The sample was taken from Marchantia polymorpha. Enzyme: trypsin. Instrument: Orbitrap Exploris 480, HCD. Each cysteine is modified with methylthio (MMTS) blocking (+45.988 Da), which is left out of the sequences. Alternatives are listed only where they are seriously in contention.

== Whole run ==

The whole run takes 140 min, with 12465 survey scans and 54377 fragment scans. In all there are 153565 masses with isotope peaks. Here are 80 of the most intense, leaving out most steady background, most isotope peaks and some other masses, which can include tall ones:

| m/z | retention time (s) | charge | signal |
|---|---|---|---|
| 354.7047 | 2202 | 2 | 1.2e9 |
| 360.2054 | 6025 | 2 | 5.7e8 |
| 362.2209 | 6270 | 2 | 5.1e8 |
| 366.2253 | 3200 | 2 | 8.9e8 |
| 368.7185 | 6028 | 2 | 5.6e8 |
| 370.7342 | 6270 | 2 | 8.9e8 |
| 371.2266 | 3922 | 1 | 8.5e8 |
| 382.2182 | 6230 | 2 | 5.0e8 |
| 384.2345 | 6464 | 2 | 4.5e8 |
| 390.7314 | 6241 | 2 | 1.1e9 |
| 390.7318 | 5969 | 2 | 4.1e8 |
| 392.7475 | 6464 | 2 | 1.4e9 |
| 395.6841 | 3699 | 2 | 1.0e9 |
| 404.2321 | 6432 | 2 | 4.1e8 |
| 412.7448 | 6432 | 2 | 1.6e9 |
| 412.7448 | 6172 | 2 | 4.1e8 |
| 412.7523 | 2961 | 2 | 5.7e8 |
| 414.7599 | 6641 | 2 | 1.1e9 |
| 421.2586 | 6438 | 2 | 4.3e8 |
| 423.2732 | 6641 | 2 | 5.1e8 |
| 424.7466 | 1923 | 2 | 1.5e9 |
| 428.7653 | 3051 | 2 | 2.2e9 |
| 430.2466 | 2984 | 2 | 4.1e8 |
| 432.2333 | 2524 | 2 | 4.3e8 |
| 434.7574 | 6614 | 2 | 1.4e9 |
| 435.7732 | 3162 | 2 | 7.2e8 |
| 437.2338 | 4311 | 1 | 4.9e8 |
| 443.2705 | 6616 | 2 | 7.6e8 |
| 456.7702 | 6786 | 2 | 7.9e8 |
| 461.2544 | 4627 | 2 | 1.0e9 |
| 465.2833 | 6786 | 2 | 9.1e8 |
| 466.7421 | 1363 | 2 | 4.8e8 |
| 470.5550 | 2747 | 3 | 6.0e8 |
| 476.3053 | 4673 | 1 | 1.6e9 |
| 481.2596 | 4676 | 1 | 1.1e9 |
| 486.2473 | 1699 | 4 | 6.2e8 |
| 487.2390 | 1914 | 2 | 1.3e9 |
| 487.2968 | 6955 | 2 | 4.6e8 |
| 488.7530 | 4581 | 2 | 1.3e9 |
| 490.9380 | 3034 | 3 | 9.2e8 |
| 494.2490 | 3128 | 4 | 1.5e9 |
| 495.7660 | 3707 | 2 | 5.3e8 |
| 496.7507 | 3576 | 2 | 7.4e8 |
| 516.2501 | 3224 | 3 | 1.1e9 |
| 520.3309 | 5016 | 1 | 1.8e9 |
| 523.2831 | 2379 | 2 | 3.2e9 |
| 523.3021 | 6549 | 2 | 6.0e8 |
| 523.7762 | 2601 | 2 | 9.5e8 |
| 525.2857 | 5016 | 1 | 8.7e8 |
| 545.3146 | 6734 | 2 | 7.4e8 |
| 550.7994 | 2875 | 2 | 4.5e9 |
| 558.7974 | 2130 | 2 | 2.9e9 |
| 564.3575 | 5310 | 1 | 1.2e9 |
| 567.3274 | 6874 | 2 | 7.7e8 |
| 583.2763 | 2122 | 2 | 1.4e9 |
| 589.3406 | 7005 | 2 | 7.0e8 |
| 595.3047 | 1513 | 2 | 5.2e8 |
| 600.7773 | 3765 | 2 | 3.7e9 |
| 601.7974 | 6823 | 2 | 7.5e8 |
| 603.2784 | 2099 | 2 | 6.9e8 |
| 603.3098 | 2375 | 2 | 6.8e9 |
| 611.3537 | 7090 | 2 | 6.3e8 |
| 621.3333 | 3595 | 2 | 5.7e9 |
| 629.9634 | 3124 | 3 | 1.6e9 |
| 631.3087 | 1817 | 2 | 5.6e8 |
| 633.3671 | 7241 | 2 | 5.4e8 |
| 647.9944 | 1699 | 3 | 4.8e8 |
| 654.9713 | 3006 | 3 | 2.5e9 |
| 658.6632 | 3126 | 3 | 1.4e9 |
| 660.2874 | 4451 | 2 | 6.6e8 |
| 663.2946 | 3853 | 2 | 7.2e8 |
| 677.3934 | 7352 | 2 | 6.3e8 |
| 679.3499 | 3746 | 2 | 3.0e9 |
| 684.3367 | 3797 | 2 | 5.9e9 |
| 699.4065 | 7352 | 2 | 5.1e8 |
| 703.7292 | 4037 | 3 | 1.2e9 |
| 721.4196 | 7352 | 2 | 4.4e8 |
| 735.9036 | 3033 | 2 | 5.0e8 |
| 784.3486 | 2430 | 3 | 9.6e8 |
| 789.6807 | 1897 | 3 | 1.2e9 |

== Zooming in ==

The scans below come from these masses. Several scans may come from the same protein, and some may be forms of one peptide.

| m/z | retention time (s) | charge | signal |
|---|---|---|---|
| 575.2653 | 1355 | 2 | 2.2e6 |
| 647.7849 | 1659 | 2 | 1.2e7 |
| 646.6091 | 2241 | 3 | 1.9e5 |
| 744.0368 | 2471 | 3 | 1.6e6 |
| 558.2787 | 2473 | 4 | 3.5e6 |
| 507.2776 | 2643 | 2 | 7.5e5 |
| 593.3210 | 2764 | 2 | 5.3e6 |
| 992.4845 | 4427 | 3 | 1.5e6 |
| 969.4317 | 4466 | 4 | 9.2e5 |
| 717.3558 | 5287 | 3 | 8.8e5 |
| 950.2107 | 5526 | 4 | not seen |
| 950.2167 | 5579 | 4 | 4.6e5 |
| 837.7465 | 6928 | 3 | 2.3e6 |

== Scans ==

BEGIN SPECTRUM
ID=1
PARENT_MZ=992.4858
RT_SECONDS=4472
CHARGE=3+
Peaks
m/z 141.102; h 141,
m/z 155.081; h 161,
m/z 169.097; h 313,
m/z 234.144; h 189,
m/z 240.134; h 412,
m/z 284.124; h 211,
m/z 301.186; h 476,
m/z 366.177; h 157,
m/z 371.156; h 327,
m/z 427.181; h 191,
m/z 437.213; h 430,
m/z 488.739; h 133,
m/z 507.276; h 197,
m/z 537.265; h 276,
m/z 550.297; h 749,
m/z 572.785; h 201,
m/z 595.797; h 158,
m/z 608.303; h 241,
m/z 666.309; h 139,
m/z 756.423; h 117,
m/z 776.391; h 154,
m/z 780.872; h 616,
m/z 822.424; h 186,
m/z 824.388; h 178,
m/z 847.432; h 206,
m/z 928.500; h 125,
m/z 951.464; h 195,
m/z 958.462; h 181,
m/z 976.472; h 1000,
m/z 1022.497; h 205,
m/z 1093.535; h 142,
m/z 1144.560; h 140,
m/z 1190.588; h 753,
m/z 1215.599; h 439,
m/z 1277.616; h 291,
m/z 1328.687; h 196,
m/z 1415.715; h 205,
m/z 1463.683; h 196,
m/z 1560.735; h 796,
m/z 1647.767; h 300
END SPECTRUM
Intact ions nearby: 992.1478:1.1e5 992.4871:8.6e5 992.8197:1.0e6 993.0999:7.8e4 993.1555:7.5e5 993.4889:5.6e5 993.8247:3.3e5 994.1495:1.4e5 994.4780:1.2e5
Matches:
1. EVHALPEAEPAAISPGESPAAESEVSSVSK 0.98
Protein: Uncharacterized protein (MARPO_0081s0068, A0A2R6WKH0)
Matched peaks:
ion	m/z
internal-PA-CO	141.102
internal-PG	155.081
internal-PA	169.097
y2+	234.144
internal-PAA	240.134
internal-PGE	284.124
b3+	366.177
internal-SPGE	371.156
internal-PEAE	427.181
b4+	437.213
b9++	488.739
y5+	507.276
b10++	537.265
b5+	550.297
b11++	572.785
y12++	595.797
b12++	608.303
b7+	776.391
y16++	780.872
y8+	822.424
y17++	824.388
b8+	847.432
y9+	951.464
b9-H2O+	958.462
b9+	976.472
y10+	1022.497
y11+	1093.535
b11+	1144.560
y12+	1190.588
b12+	1215.599
y13+	1277.616
b13+	1328.687
b14+	1415.715
y15+	1463.683
y16+	1560.735
y17+	1647.767

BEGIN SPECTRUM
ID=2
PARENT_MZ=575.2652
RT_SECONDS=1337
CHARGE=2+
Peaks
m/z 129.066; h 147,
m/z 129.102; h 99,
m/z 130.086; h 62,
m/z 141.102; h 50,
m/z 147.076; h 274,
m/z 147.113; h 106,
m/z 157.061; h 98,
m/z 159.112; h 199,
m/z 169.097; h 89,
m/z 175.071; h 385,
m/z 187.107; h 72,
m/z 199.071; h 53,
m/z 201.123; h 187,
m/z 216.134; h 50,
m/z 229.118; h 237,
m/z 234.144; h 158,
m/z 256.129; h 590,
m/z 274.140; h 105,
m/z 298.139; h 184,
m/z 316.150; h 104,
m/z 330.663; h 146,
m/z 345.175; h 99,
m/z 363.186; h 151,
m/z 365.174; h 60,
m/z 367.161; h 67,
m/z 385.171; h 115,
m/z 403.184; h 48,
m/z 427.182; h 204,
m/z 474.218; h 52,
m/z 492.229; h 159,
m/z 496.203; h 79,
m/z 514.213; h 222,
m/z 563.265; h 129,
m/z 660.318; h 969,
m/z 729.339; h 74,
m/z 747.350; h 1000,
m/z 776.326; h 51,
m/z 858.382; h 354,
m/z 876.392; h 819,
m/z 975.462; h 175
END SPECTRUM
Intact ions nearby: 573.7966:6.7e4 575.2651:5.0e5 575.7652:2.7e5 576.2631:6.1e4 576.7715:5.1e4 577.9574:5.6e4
Matches:
1. SSVESPAEESK 0.99
Protein: Uncharacterized protein (MARPO_0081s0068, A0A2R6WKH0)
Matched peaks:
ion	m/z
y1-H2O+	129.102
y1-NH3+	130.086
internal-PA-CO	141.102
a2+	147.076
y1+	147.113
b2-H2O+	157.061
internal-SV-CO	159.112
internal-PA	169.097
b2+	175.071
internal-SV	187.107
internal-VE-CO	201.123
y2-H2O+	216.134
internal-VE	229.118
y2+	234.144
b3-H2O+	256.129
b3+	274.140
internal-PAE	298.139
internal-SVE	316.150
y6++	330.663
y3-H2O+	345.175
y3+	363.186
y7-H2O++	365.174
b4-H2O+	385.171
b4+	403.184
internal-PAEE	427.182
y4-H2O+	474.218
y4+	492.229
internal-PAEES	514.213
y5+	563.265
y6+	660.318
y7-H2O+	729.339
y7+	747.350
y8-H2O+	858.382
y8+	876.392
y9+	975.462

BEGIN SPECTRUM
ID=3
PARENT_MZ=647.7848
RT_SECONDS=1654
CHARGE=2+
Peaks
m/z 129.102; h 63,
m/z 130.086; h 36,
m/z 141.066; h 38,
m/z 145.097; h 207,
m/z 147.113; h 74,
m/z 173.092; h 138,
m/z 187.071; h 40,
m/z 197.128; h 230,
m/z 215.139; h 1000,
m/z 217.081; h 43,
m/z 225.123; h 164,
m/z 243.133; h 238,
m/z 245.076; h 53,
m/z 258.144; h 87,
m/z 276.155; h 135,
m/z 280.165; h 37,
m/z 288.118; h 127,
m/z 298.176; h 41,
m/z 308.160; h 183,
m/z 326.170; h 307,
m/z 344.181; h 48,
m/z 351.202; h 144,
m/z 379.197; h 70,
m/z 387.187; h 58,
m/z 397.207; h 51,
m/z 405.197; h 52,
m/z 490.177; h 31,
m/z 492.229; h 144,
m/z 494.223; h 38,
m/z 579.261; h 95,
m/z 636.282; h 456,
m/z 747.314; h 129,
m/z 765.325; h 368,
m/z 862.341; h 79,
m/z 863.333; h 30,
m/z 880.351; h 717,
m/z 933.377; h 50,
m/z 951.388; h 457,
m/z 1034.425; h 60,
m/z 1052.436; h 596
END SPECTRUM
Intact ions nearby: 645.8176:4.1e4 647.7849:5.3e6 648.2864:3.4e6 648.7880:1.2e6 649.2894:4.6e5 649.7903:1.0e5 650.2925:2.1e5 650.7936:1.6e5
Matches:
1. ELTADEGSSEEK 0.99
Protein: Uncharacterized protein (MARPO_0081s0068, A0A2R6WKH0)
Matched peaks:
ion	m/z
y1-H2O+	129.102
y1-NH3+	130.086
internal-TA-CO	145.097
y1+	147.113
internal-TA	173.092
internal-AD	187.071
a2+	215.139
internal-SE	217.081
b2-H2O+	225.123
b2+	243.133
internal-DE	245.076
y2-H2O+	258.144
y2+	276.155
internal-TAD	288.118
b3-H2O+	326.170
b3+	344.181
y3-H2O+	387.187
b4-H2O+	397.207
y3+	405.197
y4+	492.229
y5+	579.261
y6+	636.282
y7-H2O+	747.314
y7+	765.325
y8-H2O+	862.341
y8-NH3+	863.333
y8+	880.351
y9-H2O+	933.377
y9+	951.388
y10-H2O+	1034.425
y10+	1052.436

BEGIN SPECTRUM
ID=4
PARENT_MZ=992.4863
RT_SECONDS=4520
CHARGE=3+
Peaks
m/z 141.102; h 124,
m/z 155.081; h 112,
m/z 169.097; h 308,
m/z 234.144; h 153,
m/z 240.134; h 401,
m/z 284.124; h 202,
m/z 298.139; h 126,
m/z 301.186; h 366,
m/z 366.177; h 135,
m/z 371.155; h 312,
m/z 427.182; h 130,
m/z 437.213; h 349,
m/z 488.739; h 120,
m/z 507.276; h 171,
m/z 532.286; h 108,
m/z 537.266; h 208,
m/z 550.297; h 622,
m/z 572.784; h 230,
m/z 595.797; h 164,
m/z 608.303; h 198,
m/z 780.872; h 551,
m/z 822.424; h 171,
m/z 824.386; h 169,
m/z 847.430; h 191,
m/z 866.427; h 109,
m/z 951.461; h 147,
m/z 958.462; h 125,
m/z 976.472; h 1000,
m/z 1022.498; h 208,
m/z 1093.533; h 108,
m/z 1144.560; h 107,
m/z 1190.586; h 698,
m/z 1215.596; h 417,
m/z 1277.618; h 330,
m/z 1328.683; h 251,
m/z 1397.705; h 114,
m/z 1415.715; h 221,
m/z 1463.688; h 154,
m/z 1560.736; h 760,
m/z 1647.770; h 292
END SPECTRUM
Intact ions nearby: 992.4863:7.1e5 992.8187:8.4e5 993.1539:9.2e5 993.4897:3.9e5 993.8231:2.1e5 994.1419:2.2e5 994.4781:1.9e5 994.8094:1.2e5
Same precursor as scan 1. The peaks in common include that scan's y12+, y12++, y13+, y15+, y16+, y16++, y17+ and y17++.
Matches:
1. EVHALPEAEPAAISPGESPAAESEVSSVSK 0.99
Protein: Uncharacterized protein (MARPO_0081s0068, A0A2R6WKH0)
Matched peaks:
ion	m/z
internal-PA-CO	141.102
internal-PG	155.081
internal-PA	169.097
y2+	234.144
internal-PAA	240.134
internal-PGE	284.124
internal-PEA	298.139
b3+	366.177
internal-SPGE	371.155
internal-PEAE	427.182
b4+	437.213
b9++	488.739
y5+	507.276
b5-H2O+	532.286
b10++	537.266
b5+	550.297
b11++	572.784
y12++	595.797
b12++	608.303
y16++	780.872
y8+	822.424
y17++	824.386
b8+	847.430
y9+	951.461
b9-H2O+	958.462
b9+	976.472
y10+	1022.498
y11+	1093.533
b11+	1144.560
y12+	1190.586
b12+	1215.596
y13+	1277.618
b13+	1328.683
b14-H2O+	1397.705
b14+	1415.715
y15+	1463.688
y16+	1560.736
y17+	1647.770

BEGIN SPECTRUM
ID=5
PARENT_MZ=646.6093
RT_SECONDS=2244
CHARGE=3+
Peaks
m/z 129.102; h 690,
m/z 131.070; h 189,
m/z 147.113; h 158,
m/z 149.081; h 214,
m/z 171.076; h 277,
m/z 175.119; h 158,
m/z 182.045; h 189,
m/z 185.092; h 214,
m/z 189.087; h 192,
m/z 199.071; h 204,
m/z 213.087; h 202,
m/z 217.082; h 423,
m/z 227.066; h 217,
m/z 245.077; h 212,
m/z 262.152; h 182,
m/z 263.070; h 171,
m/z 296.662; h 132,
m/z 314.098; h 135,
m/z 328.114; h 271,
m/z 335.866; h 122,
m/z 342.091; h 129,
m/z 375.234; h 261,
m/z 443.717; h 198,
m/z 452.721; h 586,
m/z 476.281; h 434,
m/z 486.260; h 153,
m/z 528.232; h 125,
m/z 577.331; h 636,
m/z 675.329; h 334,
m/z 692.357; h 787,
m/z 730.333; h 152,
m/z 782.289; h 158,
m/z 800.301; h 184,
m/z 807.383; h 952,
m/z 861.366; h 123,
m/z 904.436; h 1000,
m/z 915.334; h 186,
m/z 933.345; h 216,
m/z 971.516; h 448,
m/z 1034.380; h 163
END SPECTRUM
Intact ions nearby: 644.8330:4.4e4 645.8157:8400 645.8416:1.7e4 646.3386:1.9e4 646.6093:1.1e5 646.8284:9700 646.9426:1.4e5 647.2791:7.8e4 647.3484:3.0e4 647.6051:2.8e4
Matches:
1. EDDNKTDDTPDDTTLSR 0.99
Protein: Uncharacterized protein (MARPO_0081s0068, A0A2R6WKH0)
Matched peaks:
ion	m/z
y1+	175.119
internal-PD-CO	185.092
internal-PD	213.087
a2+	217.082
b2-H2O+	227.066
b2+	245.077
y2+	262.152
internal-PDD	328.114
b3-H2O+	342.091
y3+	375.234
y8-H2O++	443.717
y8++	452.721
y4+	476.281
y5+	577.331
y6-NH3+	675.329
y6+	692.357
b7-H2O+	800.301
y7+	807.383
y8+	904.436
b8-H2O+	915.334
b8+	933.345
b9+	1034.380

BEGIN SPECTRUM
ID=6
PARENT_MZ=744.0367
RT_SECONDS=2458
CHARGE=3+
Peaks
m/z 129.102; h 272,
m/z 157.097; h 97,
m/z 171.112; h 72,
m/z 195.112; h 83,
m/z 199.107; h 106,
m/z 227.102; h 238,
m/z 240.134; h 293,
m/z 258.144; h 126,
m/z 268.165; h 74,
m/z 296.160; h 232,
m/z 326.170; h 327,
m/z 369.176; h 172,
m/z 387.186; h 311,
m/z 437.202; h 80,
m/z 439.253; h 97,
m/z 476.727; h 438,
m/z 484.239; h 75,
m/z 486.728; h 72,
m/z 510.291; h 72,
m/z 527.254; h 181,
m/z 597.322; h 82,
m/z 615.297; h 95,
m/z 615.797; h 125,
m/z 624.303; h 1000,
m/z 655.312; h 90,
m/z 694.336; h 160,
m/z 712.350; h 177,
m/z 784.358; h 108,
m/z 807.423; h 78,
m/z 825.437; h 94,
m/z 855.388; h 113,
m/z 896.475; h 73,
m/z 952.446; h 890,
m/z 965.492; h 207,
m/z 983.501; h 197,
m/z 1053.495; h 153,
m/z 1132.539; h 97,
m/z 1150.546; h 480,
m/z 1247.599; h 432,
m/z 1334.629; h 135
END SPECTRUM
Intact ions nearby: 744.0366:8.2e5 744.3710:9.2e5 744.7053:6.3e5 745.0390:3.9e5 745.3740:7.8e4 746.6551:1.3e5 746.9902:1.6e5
Matches:
1. EKEPEVIASPPTPAEQHNEK 0.99
Protein: Uncharacterized protein (MARPO_0081s0068, A0A2R6WKH0)
Matched peaks:
ion	m/z
y1-H2O+	129.102
internal-PT-CO	171.112
internal-PP	195.112
internal-PT	199.107
internal-EP	227.102
b2-H2O+	240.134
b2+	258.144
internal-PPT	296.160
internal-PEV	326.170
b3-H2O+	369.176
b3+	387.186
internal-PEVI	439.253
y8++	476.727
b4+	484.239
internal-PEVIA	510.291
y4+	527.254
internal-PEVIAS	597.322
y11-H2O++	615.297
y11-H2O++ 13C	615.797
y11++	624.303
y5+	655.312
b6-H2O+	694.336
b6+	712.350
y6+	784.358
b7-H2O+	807.423
b7+	825.437
y7+	855.388
b8+	896.475
y8+	952.446
b9-H2O+	965.492
b9+	983.501
y9+	1053.495
y10-H2O+	1132.539
y10+	1150.546
y11+	1247.599
y12+	1334.629

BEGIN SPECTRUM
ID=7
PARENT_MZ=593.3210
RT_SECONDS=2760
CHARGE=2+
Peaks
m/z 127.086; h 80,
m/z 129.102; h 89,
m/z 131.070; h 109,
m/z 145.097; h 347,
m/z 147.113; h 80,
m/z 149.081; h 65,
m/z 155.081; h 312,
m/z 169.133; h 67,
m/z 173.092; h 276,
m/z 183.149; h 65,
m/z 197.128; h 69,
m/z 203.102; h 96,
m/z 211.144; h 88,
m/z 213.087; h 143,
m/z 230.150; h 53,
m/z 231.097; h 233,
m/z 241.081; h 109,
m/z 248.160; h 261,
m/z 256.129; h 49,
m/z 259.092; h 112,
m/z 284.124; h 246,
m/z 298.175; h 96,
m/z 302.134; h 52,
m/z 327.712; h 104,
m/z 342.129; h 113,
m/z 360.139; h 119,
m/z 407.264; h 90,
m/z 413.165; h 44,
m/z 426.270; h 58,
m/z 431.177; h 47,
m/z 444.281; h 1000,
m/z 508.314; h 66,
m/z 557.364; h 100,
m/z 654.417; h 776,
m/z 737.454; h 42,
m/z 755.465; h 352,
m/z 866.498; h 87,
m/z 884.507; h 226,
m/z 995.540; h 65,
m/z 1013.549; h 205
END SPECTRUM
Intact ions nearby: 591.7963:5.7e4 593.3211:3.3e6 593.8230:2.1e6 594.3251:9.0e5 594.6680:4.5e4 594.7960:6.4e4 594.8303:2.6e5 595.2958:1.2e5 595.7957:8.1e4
Matches:
1. ATEETPLPVTK 0.99
Protein: Uncharacterized protein (MARPO_0081s0068, A0A2R6WKH0)
Matched peaks:
ion	m/z
y1-H2O+	129.102
a2+	145.097
y1+	147.113
b2-H2O+	155.081
internal-PV-CO	169.133
b2+	173.092
internal-PL-CO	183.149
internal-PV	197.128
internal-TE-CO	203.102
internal-PL	211.144
internal-TE-H2O	213.087
y2-H2O+	230.150
internal-TE	231.097
internal-EE-H2O	241.081
y2+	248.160
internal-EE	259.092
b3-H2O+	284.124
internal-PVT	298.175
b3+	302.134
y6++	327.712
internal-TEE-H2O	342.129
internal-TEE	360.139
internal-PLPV	407.264
b4-H2O+	413.165
y4-H2O+	426.270
b4+	431.177
y4+	444.281
internal-PLPVT	508.314
y5+	557.364
y6+	654.417
y7-H2O+	737.454
y7+	755.465
y8-H2O+	866.498
y8+	884.507
y9-H2O+	995.540
y9+	1013.549

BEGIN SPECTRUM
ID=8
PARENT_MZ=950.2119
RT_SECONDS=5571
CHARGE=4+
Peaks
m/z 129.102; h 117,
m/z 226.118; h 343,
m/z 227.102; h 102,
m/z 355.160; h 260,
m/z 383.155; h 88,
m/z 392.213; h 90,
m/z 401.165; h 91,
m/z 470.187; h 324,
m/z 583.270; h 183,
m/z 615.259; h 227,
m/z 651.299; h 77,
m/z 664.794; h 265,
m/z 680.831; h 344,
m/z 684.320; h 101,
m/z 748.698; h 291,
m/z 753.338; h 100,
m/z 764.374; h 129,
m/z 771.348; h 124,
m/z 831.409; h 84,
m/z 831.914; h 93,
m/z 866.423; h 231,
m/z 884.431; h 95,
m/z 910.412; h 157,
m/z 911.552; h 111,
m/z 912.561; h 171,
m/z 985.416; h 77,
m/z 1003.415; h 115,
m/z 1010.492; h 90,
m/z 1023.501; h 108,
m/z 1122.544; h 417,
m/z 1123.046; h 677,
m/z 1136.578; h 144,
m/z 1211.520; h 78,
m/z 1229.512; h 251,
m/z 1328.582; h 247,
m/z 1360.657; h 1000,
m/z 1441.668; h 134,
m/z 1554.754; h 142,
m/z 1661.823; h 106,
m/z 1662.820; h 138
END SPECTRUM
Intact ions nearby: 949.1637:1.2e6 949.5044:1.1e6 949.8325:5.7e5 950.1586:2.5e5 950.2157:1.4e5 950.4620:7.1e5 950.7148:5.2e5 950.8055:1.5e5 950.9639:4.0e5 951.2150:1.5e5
Matches:
1. ETSTPEDKDPEVILPQEDITSIPQEEIKEDASSK 0.90
Protein: Uncharacterized protein (MARPO_0081s0068, A0A2R6WKH0)
Matched peaks:
ion	m/z
y1-H2O+	129.102
internal-PQ	226.118
internal-PE	227.102
internal-PQE	355.160
y4+	392.213
b4-H2O+	401.165
internal-PQED	470.187
internal-PQEDI	583.270
b11++	615.259
b12++	664.794
y12++	680.831
internal-PQEDIT	684.320
y20+++	748.698
y7+	764.374
y15++	831.409
y15++ 13C	831.914
b9-H2O+	985.416
b9+	1003.415
y20++	1122.544
y20++ 13C	1123.046
b11+	1229.512
b12+	1328.582
y12+	1360.657
b13+	1441.668
b14+	1554.754
y15+	1661.823
y15+ 13C	1662.820

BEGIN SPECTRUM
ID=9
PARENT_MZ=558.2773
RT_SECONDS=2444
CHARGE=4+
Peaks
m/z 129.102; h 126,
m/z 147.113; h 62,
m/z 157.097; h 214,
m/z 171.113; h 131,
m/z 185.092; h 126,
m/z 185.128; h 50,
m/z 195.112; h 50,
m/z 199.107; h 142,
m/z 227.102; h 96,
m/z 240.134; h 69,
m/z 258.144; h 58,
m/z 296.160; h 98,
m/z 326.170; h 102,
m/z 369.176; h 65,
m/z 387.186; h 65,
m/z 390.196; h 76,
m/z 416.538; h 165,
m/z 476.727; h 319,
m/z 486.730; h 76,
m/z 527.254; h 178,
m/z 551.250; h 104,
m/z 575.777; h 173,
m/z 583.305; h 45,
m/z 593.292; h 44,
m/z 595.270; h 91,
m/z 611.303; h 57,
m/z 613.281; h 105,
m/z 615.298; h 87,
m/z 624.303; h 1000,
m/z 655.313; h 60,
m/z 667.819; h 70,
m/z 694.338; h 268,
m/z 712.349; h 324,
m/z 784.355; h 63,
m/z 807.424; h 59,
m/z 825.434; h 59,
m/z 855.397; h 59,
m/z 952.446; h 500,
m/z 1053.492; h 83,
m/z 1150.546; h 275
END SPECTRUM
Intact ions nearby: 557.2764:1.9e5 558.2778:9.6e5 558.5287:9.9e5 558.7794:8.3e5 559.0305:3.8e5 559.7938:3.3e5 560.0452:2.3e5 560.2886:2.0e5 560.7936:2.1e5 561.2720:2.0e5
Same neutral mass as scan 6, at another charge and at about the same time. Shared peaks include that scan's y5+, y6+, y7+, y8+, y8++, y9+, y10+ and y11++.
Matches:
1. EKEPEVIASPPTPAEQHNEK 0.99
Protein: Uncharacterized protein (MARPO_0081s0068, A0A2R6WKH0)
Matched peaks:
ion	m/z
y1-H2O+	129.102
y1+	147.113
internal-PT-CO	171.113
b3-H2O++	185.092
internal-IA	185.128
internal-PP	195.112
internal-PT	199.107
internal-EP	227.102
b2-H2O+	240.134
b2+	258.144
internal-PPT	296.160
internal-PEV	326.170
b3-H2O+	369.176
b3+	387.186
y3+	390.196
y11+++	416.538
y8++	476.727
y4+	527.254
y10++	575.777
internal-PPTPAE	593.292
b5-H2O+	595.270
b5+	613.281
y11-H2O++	615.298
y11++	624.303
y5+	655.313
y12++	667.819
b6-H2O+	694.338
b6+	712.349
y6+	784.355
b7-H2O+	807.424
b7+	825.434
y7+	855.397
y8+	952.446
y9+	1053.492
y10+	1150.546

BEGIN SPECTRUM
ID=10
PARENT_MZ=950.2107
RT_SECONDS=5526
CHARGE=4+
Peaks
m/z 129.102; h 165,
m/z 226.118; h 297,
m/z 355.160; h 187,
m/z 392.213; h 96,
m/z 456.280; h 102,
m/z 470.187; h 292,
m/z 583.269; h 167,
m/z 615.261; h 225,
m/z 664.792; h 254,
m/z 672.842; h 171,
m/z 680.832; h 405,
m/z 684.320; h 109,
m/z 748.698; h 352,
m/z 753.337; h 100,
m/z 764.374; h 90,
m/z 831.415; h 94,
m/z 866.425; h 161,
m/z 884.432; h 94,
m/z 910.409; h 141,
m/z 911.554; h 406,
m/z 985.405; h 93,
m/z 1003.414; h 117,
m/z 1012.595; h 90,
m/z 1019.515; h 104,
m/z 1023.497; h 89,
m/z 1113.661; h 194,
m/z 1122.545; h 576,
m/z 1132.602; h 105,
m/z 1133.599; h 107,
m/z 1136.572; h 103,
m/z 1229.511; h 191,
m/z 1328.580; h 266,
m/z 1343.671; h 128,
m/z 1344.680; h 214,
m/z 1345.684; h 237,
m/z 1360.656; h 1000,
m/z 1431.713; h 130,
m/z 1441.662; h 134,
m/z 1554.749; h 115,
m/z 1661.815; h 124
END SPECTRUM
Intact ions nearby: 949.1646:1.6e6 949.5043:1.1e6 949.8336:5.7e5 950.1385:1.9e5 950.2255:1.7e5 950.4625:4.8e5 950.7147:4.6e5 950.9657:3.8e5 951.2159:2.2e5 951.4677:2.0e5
The same precursor as scan 8. Shared peaks include that scan's y4+, y7+, y12+, y12++, y15+, y15++, y20++ and y20+++.
Matches:
1. ETSTPEDKDPEVILPQEDITSIPQEEIKEDASSK 0.90
Protein: Uncharacterized protein (MARPO_0081s0068, A0A2R6WKH0)
Matched peaks:
ion	m/z
y1-H2O+	129.102
internal-PQ	226.118
internal-PQE	355.160
y4+	392.213
internal-PQED	470.187
internal-PQEDI	583.269
b11++	615.261
b12++	664.792
y12++	680.832
internal-PQEDIT	684.320
y20+++	748.698
y7+	764.374
y15++	831.415
b9-H2O+	985.405
b9+	1003.414
y20++	1122.545
b11+	1229.511
b12+	1328.580
y12+	1360.656
b13+	1441.662
b14+	1554.749
y15+	1661.815

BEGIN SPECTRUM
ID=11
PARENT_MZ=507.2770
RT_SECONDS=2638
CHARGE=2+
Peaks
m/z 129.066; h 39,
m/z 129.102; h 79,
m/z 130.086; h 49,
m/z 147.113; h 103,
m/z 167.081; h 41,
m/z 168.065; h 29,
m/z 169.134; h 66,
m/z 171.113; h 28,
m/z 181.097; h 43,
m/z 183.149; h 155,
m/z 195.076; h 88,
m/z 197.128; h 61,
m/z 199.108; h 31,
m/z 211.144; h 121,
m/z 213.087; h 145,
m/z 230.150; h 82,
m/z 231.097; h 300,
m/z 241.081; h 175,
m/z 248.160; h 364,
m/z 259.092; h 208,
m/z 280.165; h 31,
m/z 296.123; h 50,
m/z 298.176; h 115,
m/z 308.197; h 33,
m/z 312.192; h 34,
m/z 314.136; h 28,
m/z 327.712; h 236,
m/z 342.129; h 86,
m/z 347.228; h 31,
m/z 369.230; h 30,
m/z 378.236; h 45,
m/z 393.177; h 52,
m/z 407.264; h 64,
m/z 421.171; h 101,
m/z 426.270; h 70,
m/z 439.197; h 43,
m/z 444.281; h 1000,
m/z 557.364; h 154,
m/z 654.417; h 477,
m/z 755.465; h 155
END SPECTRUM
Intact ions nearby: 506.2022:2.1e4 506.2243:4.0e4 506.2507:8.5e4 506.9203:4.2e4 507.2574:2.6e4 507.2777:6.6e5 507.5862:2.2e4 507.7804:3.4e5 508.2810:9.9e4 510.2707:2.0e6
Relative to scan 7, this peptide measures about 172.09 Da lighter. The peaks in common include that scan's y1+, y2+, y4+, y5+, y6+, y6++ and y7+. Shifted by that mass: that scan's b4+ to 259.092 (b2+ here).
Matches:
1. EETPLPVTK 0.99
Protein: Uncharacterized protein (MARPO_0081s0068, A0A2R6WKH0)
Matched peaks:
ion	m/z
y1-H2O+	129.102
y1-NH3+	130.086
y1+	147.113
internal-PV-CO	169.134
internal-TP-CO	171.113
internal-TP-H2O	181.097
internal-PL-CO	183.149
internal-PV	197.128
internal-TP	199.108
internal-PL	211.144
y2-H2O+	230.150
a2+	231.097
b2-H2O+	241.081
y2+	248.160
b2+	259.092
internal-PVT-H2O	280.165
internal-PVT	298.176
internal-PLP	308.197
internal-TPL	312.192
y6++	327.712
b3-H2O+	342.129
y3+	347.228
y7-H2O++	369.230
y7++	378.236
internal-PLPV	407.264
y4-H2O+	426.270
y4+	444.281
y5+	557.364
y6+	654.417
y7+	755.465

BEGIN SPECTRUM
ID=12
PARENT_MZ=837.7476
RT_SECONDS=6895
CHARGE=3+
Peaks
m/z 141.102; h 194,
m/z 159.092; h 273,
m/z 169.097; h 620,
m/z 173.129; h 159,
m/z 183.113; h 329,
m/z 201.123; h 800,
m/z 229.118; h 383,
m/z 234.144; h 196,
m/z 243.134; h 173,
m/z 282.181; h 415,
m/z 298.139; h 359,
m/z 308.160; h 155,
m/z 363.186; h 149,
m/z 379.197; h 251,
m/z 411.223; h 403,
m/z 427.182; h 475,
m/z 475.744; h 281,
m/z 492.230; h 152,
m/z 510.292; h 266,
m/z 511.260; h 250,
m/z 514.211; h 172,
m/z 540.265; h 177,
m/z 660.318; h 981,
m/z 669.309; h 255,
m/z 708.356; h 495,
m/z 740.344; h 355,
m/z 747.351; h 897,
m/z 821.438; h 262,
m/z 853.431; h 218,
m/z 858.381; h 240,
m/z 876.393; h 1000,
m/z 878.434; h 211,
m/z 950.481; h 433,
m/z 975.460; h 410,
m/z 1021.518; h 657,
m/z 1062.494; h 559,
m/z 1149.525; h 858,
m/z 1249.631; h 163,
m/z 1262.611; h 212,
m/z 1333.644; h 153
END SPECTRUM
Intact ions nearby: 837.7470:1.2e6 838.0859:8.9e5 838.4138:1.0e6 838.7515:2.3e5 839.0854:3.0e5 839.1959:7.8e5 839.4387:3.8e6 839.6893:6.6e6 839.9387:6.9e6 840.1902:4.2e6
Against scan 2, this peptide measures about 1361.71 Da heavier. Shared peaks include scan 2's y2+, y3+, y4+, y6+, y7+, y8+ and y9+.
Matches:
1. EVPALPEAELEALSSVESPAEESK 0.99
Protein: Uncharacterized protein (MARPO_0081s0068, A0A2R6WKH0)
Matched peaks:
ion	m/z
internal-PA-CO	141.102
internal-PA	169.097
a2+	201.123
b2+	229.118
y2+	234.144
internal-EL	243.134
internal-PAL	282.181
internal-PEA	298.139
b3-H2O+	308.160
y3+	363.186
b4-H2O+	379.197
internal-ALPE	411.223
internal-PEAE	427.182
y4+	492.230
b5+	510.292
internal-PAEES	514.211
internal-PEAEL	540.265
y6+	660.318
internal-PEAELE	669.309
y7+	747.351
y8-H2O+	858.381
y8+	876.393
y9+	975.460
y10+	1062.494
y11+	1149.525
b12+	1249.631
y12+	1262.611
y13+	1333.644

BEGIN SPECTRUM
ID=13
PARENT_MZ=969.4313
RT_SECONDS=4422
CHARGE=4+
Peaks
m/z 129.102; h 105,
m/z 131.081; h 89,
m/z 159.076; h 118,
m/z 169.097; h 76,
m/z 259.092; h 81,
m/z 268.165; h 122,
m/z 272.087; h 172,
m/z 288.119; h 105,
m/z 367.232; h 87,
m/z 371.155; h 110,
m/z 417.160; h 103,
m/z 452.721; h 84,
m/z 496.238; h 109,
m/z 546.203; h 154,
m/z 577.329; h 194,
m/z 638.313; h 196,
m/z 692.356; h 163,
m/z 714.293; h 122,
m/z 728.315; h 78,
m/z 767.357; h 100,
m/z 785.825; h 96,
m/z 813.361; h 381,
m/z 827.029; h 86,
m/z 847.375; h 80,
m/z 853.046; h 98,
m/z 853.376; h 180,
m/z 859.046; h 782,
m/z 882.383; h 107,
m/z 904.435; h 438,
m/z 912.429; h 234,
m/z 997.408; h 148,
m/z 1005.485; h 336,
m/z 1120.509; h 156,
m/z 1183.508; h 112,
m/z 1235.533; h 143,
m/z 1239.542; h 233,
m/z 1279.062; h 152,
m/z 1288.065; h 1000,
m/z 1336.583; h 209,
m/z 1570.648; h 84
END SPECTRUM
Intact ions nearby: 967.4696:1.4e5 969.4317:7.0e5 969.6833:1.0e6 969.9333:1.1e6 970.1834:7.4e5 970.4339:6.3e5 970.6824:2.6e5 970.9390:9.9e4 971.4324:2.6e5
Compared with scan 5, the neutral mass is about 1936.89 Da heavier. Recurring here: scan 5's y5+, y6+, y8+ and y8++.
Matches:
1. SAEEEPAVVSDSVPPTAEAAEDDNKTDDTPDDTTLSR 0.90
Protein: Uncharacterized protein (MARPO_0081s0068, A0A2R6WKH0)
Matched peaks:
ion	m/z
a2+	131.081
b2+	159.076
internal-PA	169.097
internal-EE	259.092
internal-PAV	268.165
b3+	288.119
internal-PAVV	367.232
b4+	417.160
y8++	452.721
internal-PPTAE	496.238
b5+	546.203
y5+	577.329
y6+	692.356
b7+	714.293
b8+	813.361
y15++	847.375
y24+++	859.046
y8+	904.435
b9+	912.429
y9+	1005.485
y10+	1120.509
b12-H2O+	1183.508
y11+	1235.533
y23++	1239.542
y24-H2O++	1279.062
y24++	1288.065
y12+	1336.583

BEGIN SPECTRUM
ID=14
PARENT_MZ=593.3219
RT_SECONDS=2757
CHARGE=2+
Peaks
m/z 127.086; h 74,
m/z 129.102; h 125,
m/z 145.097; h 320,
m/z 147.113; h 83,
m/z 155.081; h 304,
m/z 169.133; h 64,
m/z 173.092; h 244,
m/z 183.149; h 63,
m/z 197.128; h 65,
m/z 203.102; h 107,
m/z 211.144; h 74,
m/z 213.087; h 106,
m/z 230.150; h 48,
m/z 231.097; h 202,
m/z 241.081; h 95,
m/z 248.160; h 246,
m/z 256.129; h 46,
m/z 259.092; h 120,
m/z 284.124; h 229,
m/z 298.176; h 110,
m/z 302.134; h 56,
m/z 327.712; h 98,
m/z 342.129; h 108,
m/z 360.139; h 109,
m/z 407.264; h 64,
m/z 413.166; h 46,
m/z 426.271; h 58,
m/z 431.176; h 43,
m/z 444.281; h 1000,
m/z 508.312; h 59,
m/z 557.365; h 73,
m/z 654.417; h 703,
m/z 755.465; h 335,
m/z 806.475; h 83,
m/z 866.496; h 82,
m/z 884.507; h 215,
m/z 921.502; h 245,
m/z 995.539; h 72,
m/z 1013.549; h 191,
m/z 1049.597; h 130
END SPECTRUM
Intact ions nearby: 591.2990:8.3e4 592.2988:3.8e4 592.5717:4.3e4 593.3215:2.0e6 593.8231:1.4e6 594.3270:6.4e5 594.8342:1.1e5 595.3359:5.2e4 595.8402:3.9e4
Same precursor as scan 7 and at about the same time. The peaks in common include that scan's y2+, y4+, y5+, y6+, y6++, y7+, y8+ and y9+.
Matches:
1. ATEETPLPVTK 0.99
Protein: Uncharacterized protein (MARPO_0081s0068, A0A2R6WKH0)
Matched peaks:
ion	m/z
y1-H2O+	129.102
a2+	145.097
y1+	147.113
b2-H2O+	155.081
internal-PV-CO	169.133
b2+	173.092
internal-PL-CO	183.149
internal-PV	197.128
internal-TE-CO	203.102
internal-PL	211.144
internal-TE-H2O	213.087
y2-H2O+	230.150
internal-TE	231.097
internal-EE-H2O	241.081
y2+	248.160
internal-EE	259.092
b3-H2O+	284.124
internal-PVT	298.176
b3+	302.134
y6++	327.712
internal-TEE-H2O	342.129
internal-TEE	360.139
internal-PLPV	407.264
b4-H2O+	413.166
y4-H2O+	426.271
b4+	431.176
y4+	444.281
internal-PLPVT	508.312
y5+	557.365
y6+	654.417
y7+	755.465
y8-H2O+	866.496
y8+	884.507
y9-H2O+	995.539
y9+	1013.549

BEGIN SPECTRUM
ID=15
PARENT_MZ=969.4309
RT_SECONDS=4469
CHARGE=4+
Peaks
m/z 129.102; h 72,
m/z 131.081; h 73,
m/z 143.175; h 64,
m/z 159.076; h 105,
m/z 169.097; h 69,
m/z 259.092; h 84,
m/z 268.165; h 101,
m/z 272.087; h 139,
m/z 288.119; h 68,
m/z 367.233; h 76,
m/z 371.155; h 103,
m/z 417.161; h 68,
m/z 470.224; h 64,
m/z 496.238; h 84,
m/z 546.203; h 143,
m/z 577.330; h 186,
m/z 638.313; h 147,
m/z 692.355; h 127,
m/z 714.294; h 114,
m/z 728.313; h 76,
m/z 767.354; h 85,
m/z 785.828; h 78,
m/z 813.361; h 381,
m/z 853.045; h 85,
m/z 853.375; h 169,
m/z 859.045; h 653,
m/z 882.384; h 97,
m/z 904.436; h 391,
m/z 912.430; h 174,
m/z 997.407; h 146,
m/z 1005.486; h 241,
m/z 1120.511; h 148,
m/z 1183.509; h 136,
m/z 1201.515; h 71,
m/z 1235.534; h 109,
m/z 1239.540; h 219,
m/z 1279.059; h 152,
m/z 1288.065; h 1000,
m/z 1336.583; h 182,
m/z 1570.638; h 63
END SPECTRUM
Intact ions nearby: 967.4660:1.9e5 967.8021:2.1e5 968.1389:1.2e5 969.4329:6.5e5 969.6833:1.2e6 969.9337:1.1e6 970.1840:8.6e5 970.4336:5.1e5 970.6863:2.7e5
The same precursor as scan 13. Recurring here: that scan's y8+, y9+, y10+, y11+, y12+, y23++, y24++ and y24+++.
Matches:
1. SAEEEPAVVSDSVPPTAEAAEDDNKTDDTPDDTTLSR 0.90
Protein: Uncharacterized protein (MARPO_0081s0068, A0A2R6WKH0)
Matched peaks:
ion	m/z
a2+	131.081
b2+	159.076
internal-PA	169.097
internal-EE	259.092
internal-PAV	268.165
b3+	288.119
internal-PAVV	367.233
b4+	417.161
internal-PTAEA	470.224
internal-PPTAE	496.238
b5+	546.203
y5+	577.330
y6+	692.355
b7+	714.294
b8+	813.361
y24+++	859.045
y8+	904.436
b9+	912.430
y9+	1005.486
y10+	1120.511
b12-H2O+	1183.509
b12+	1201.515
y11+	1235.534
y23++	1239.540
y24-H2O++	1279.059
y24++	1288.065
y12+	1336.583

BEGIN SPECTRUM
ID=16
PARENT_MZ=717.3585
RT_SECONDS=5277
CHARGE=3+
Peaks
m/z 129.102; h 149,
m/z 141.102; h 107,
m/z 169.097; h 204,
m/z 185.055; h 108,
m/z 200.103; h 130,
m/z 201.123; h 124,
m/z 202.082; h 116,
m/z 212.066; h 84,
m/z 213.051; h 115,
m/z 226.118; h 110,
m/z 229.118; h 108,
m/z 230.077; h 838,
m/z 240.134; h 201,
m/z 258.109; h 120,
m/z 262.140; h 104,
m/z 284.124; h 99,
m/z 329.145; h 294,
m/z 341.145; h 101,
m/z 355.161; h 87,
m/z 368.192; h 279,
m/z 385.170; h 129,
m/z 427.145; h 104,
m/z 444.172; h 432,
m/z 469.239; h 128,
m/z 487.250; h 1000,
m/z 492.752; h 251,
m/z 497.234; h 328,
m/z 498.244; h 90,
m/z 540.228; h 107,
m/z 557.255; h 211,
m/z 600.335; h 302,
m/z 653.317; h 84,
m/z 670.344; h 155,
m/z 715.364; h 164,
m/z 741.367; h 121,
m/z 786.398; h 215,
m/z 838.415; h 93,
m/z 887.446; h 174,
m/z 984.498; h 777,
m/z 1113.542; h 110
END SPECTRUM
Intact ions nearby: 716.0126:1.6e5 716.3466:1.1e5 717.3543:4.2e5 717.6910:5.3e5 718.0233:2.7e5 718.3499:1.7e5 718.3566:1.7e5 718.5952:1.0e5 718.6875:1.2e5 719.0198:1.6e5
Matches:
1. DNVDILPAAQEPTADLPQDK 0.99
Protein: Uncharacterized protein (MARPO_0081s0068, A0A2R6WKH0)
Matched peaks:
ion	m/z
y1-H2O+	129.102
internal-PA-CO	141.102
internal-PA	169.097
internal-AQ	200.103
internal-DI-CO	201.123
a2+	202.082
b2-H2O+	212.066
b2-NH3+	213.051
internal-PQ	226.118
internal-DI	229.118
b2+	230.077
internal-PAA	240.134
internal-QE	258.109
y2+	262.140
b3+	329.145
internal-PQD	341.145
internal-QEP	355.161
internal-PAAQ	368.192
internal-PTAD	385.170
b4-NH3+	427.145
b4+	444.172
y4-H2O+	469.239
y4+	487.250
y9++	492.752
internal-PAAQE	497.234
b5-NH3+	540.228
b5+	557.255
y5+	600.335
b6-NH3+	653.317
b6+	670.344
y6+	715.364
y7+	786.398
y8+	887.446
y9+	984.498
y10+	1113.542

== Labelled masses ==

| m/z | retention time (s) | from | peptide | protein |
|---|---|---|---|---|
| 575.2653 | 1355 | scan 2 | SSVESPAEESK | Uncharacterized protein (A0A2R6WKH0) |
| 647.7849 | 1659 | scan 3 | ELTADEGSSEEK | Uncharacterized protein (A0A2R6WKH0) |
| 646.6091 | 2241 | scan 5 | EDDNKTDDTPDDTTLSR | Uncharacterized protein (A0A2R6WKH0) |
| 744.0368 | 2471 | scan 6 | EKEPEVIASPPTPAEQHNEK | Uncharacterized protein (A0A2R6WKH0) |
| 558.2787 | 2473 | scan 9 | EKEPEVIASPPTPAEQHNEK | Uncharacterized protein (A0A2R6WKH0) |
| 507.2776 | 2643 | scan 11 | EETPLPVTK | Uncharacterized protein (A0A2R6WKH0) |
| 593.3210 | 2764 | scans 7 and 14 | ATEETPLPVTK | Uncharacterized protein (A0A2R6WKH0) |
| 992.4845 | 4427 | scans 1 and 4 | EVHALPEAEPAAISPGESPAAESEVSSVSK | Uncharacterized protein (A0A2R6WKH0) |
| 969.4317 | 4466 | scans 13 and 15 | SAEEEPAVVSDSVPPTAEAAEDDNKTDDTPDDTTLSR | Uncharacterized protein (A0A2R6WKH0) |
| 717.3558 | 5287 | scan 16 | DNVDILPAAQEPTADLPQDK | Uncharacterized protein (A0A2R6WKH0) |
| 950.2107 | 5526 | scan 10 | ETSTPEDKDPEVILPQEDITSIPQEEIKEDASSK | Uncharacterized protein (A0A2R6WKH0) |
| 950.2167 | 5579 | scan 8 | ETSTPEDKDPEVILPQEDITSIPQEEIKEDASSK | Uncharacterized protein (A0A2R6WKH0) |
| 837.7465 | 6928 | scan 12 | EVPALPEAELEALSSVESPAEESK | Uncharacterized protein (A0A2R6WKH0) |

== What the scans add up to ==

- Scans 1, 2, 3, 4, 5, 6, 7, 8, 9, 10, 11, 12, 13, 14, 15 and 16: 11 peptides of Uncharacterized protein (MARPO_0081s0068, A0A2R6WKH0). These scans cover residues 2736-2759, 2814-2850, 2893-2937 and 2949-3030 of its 9934 residues.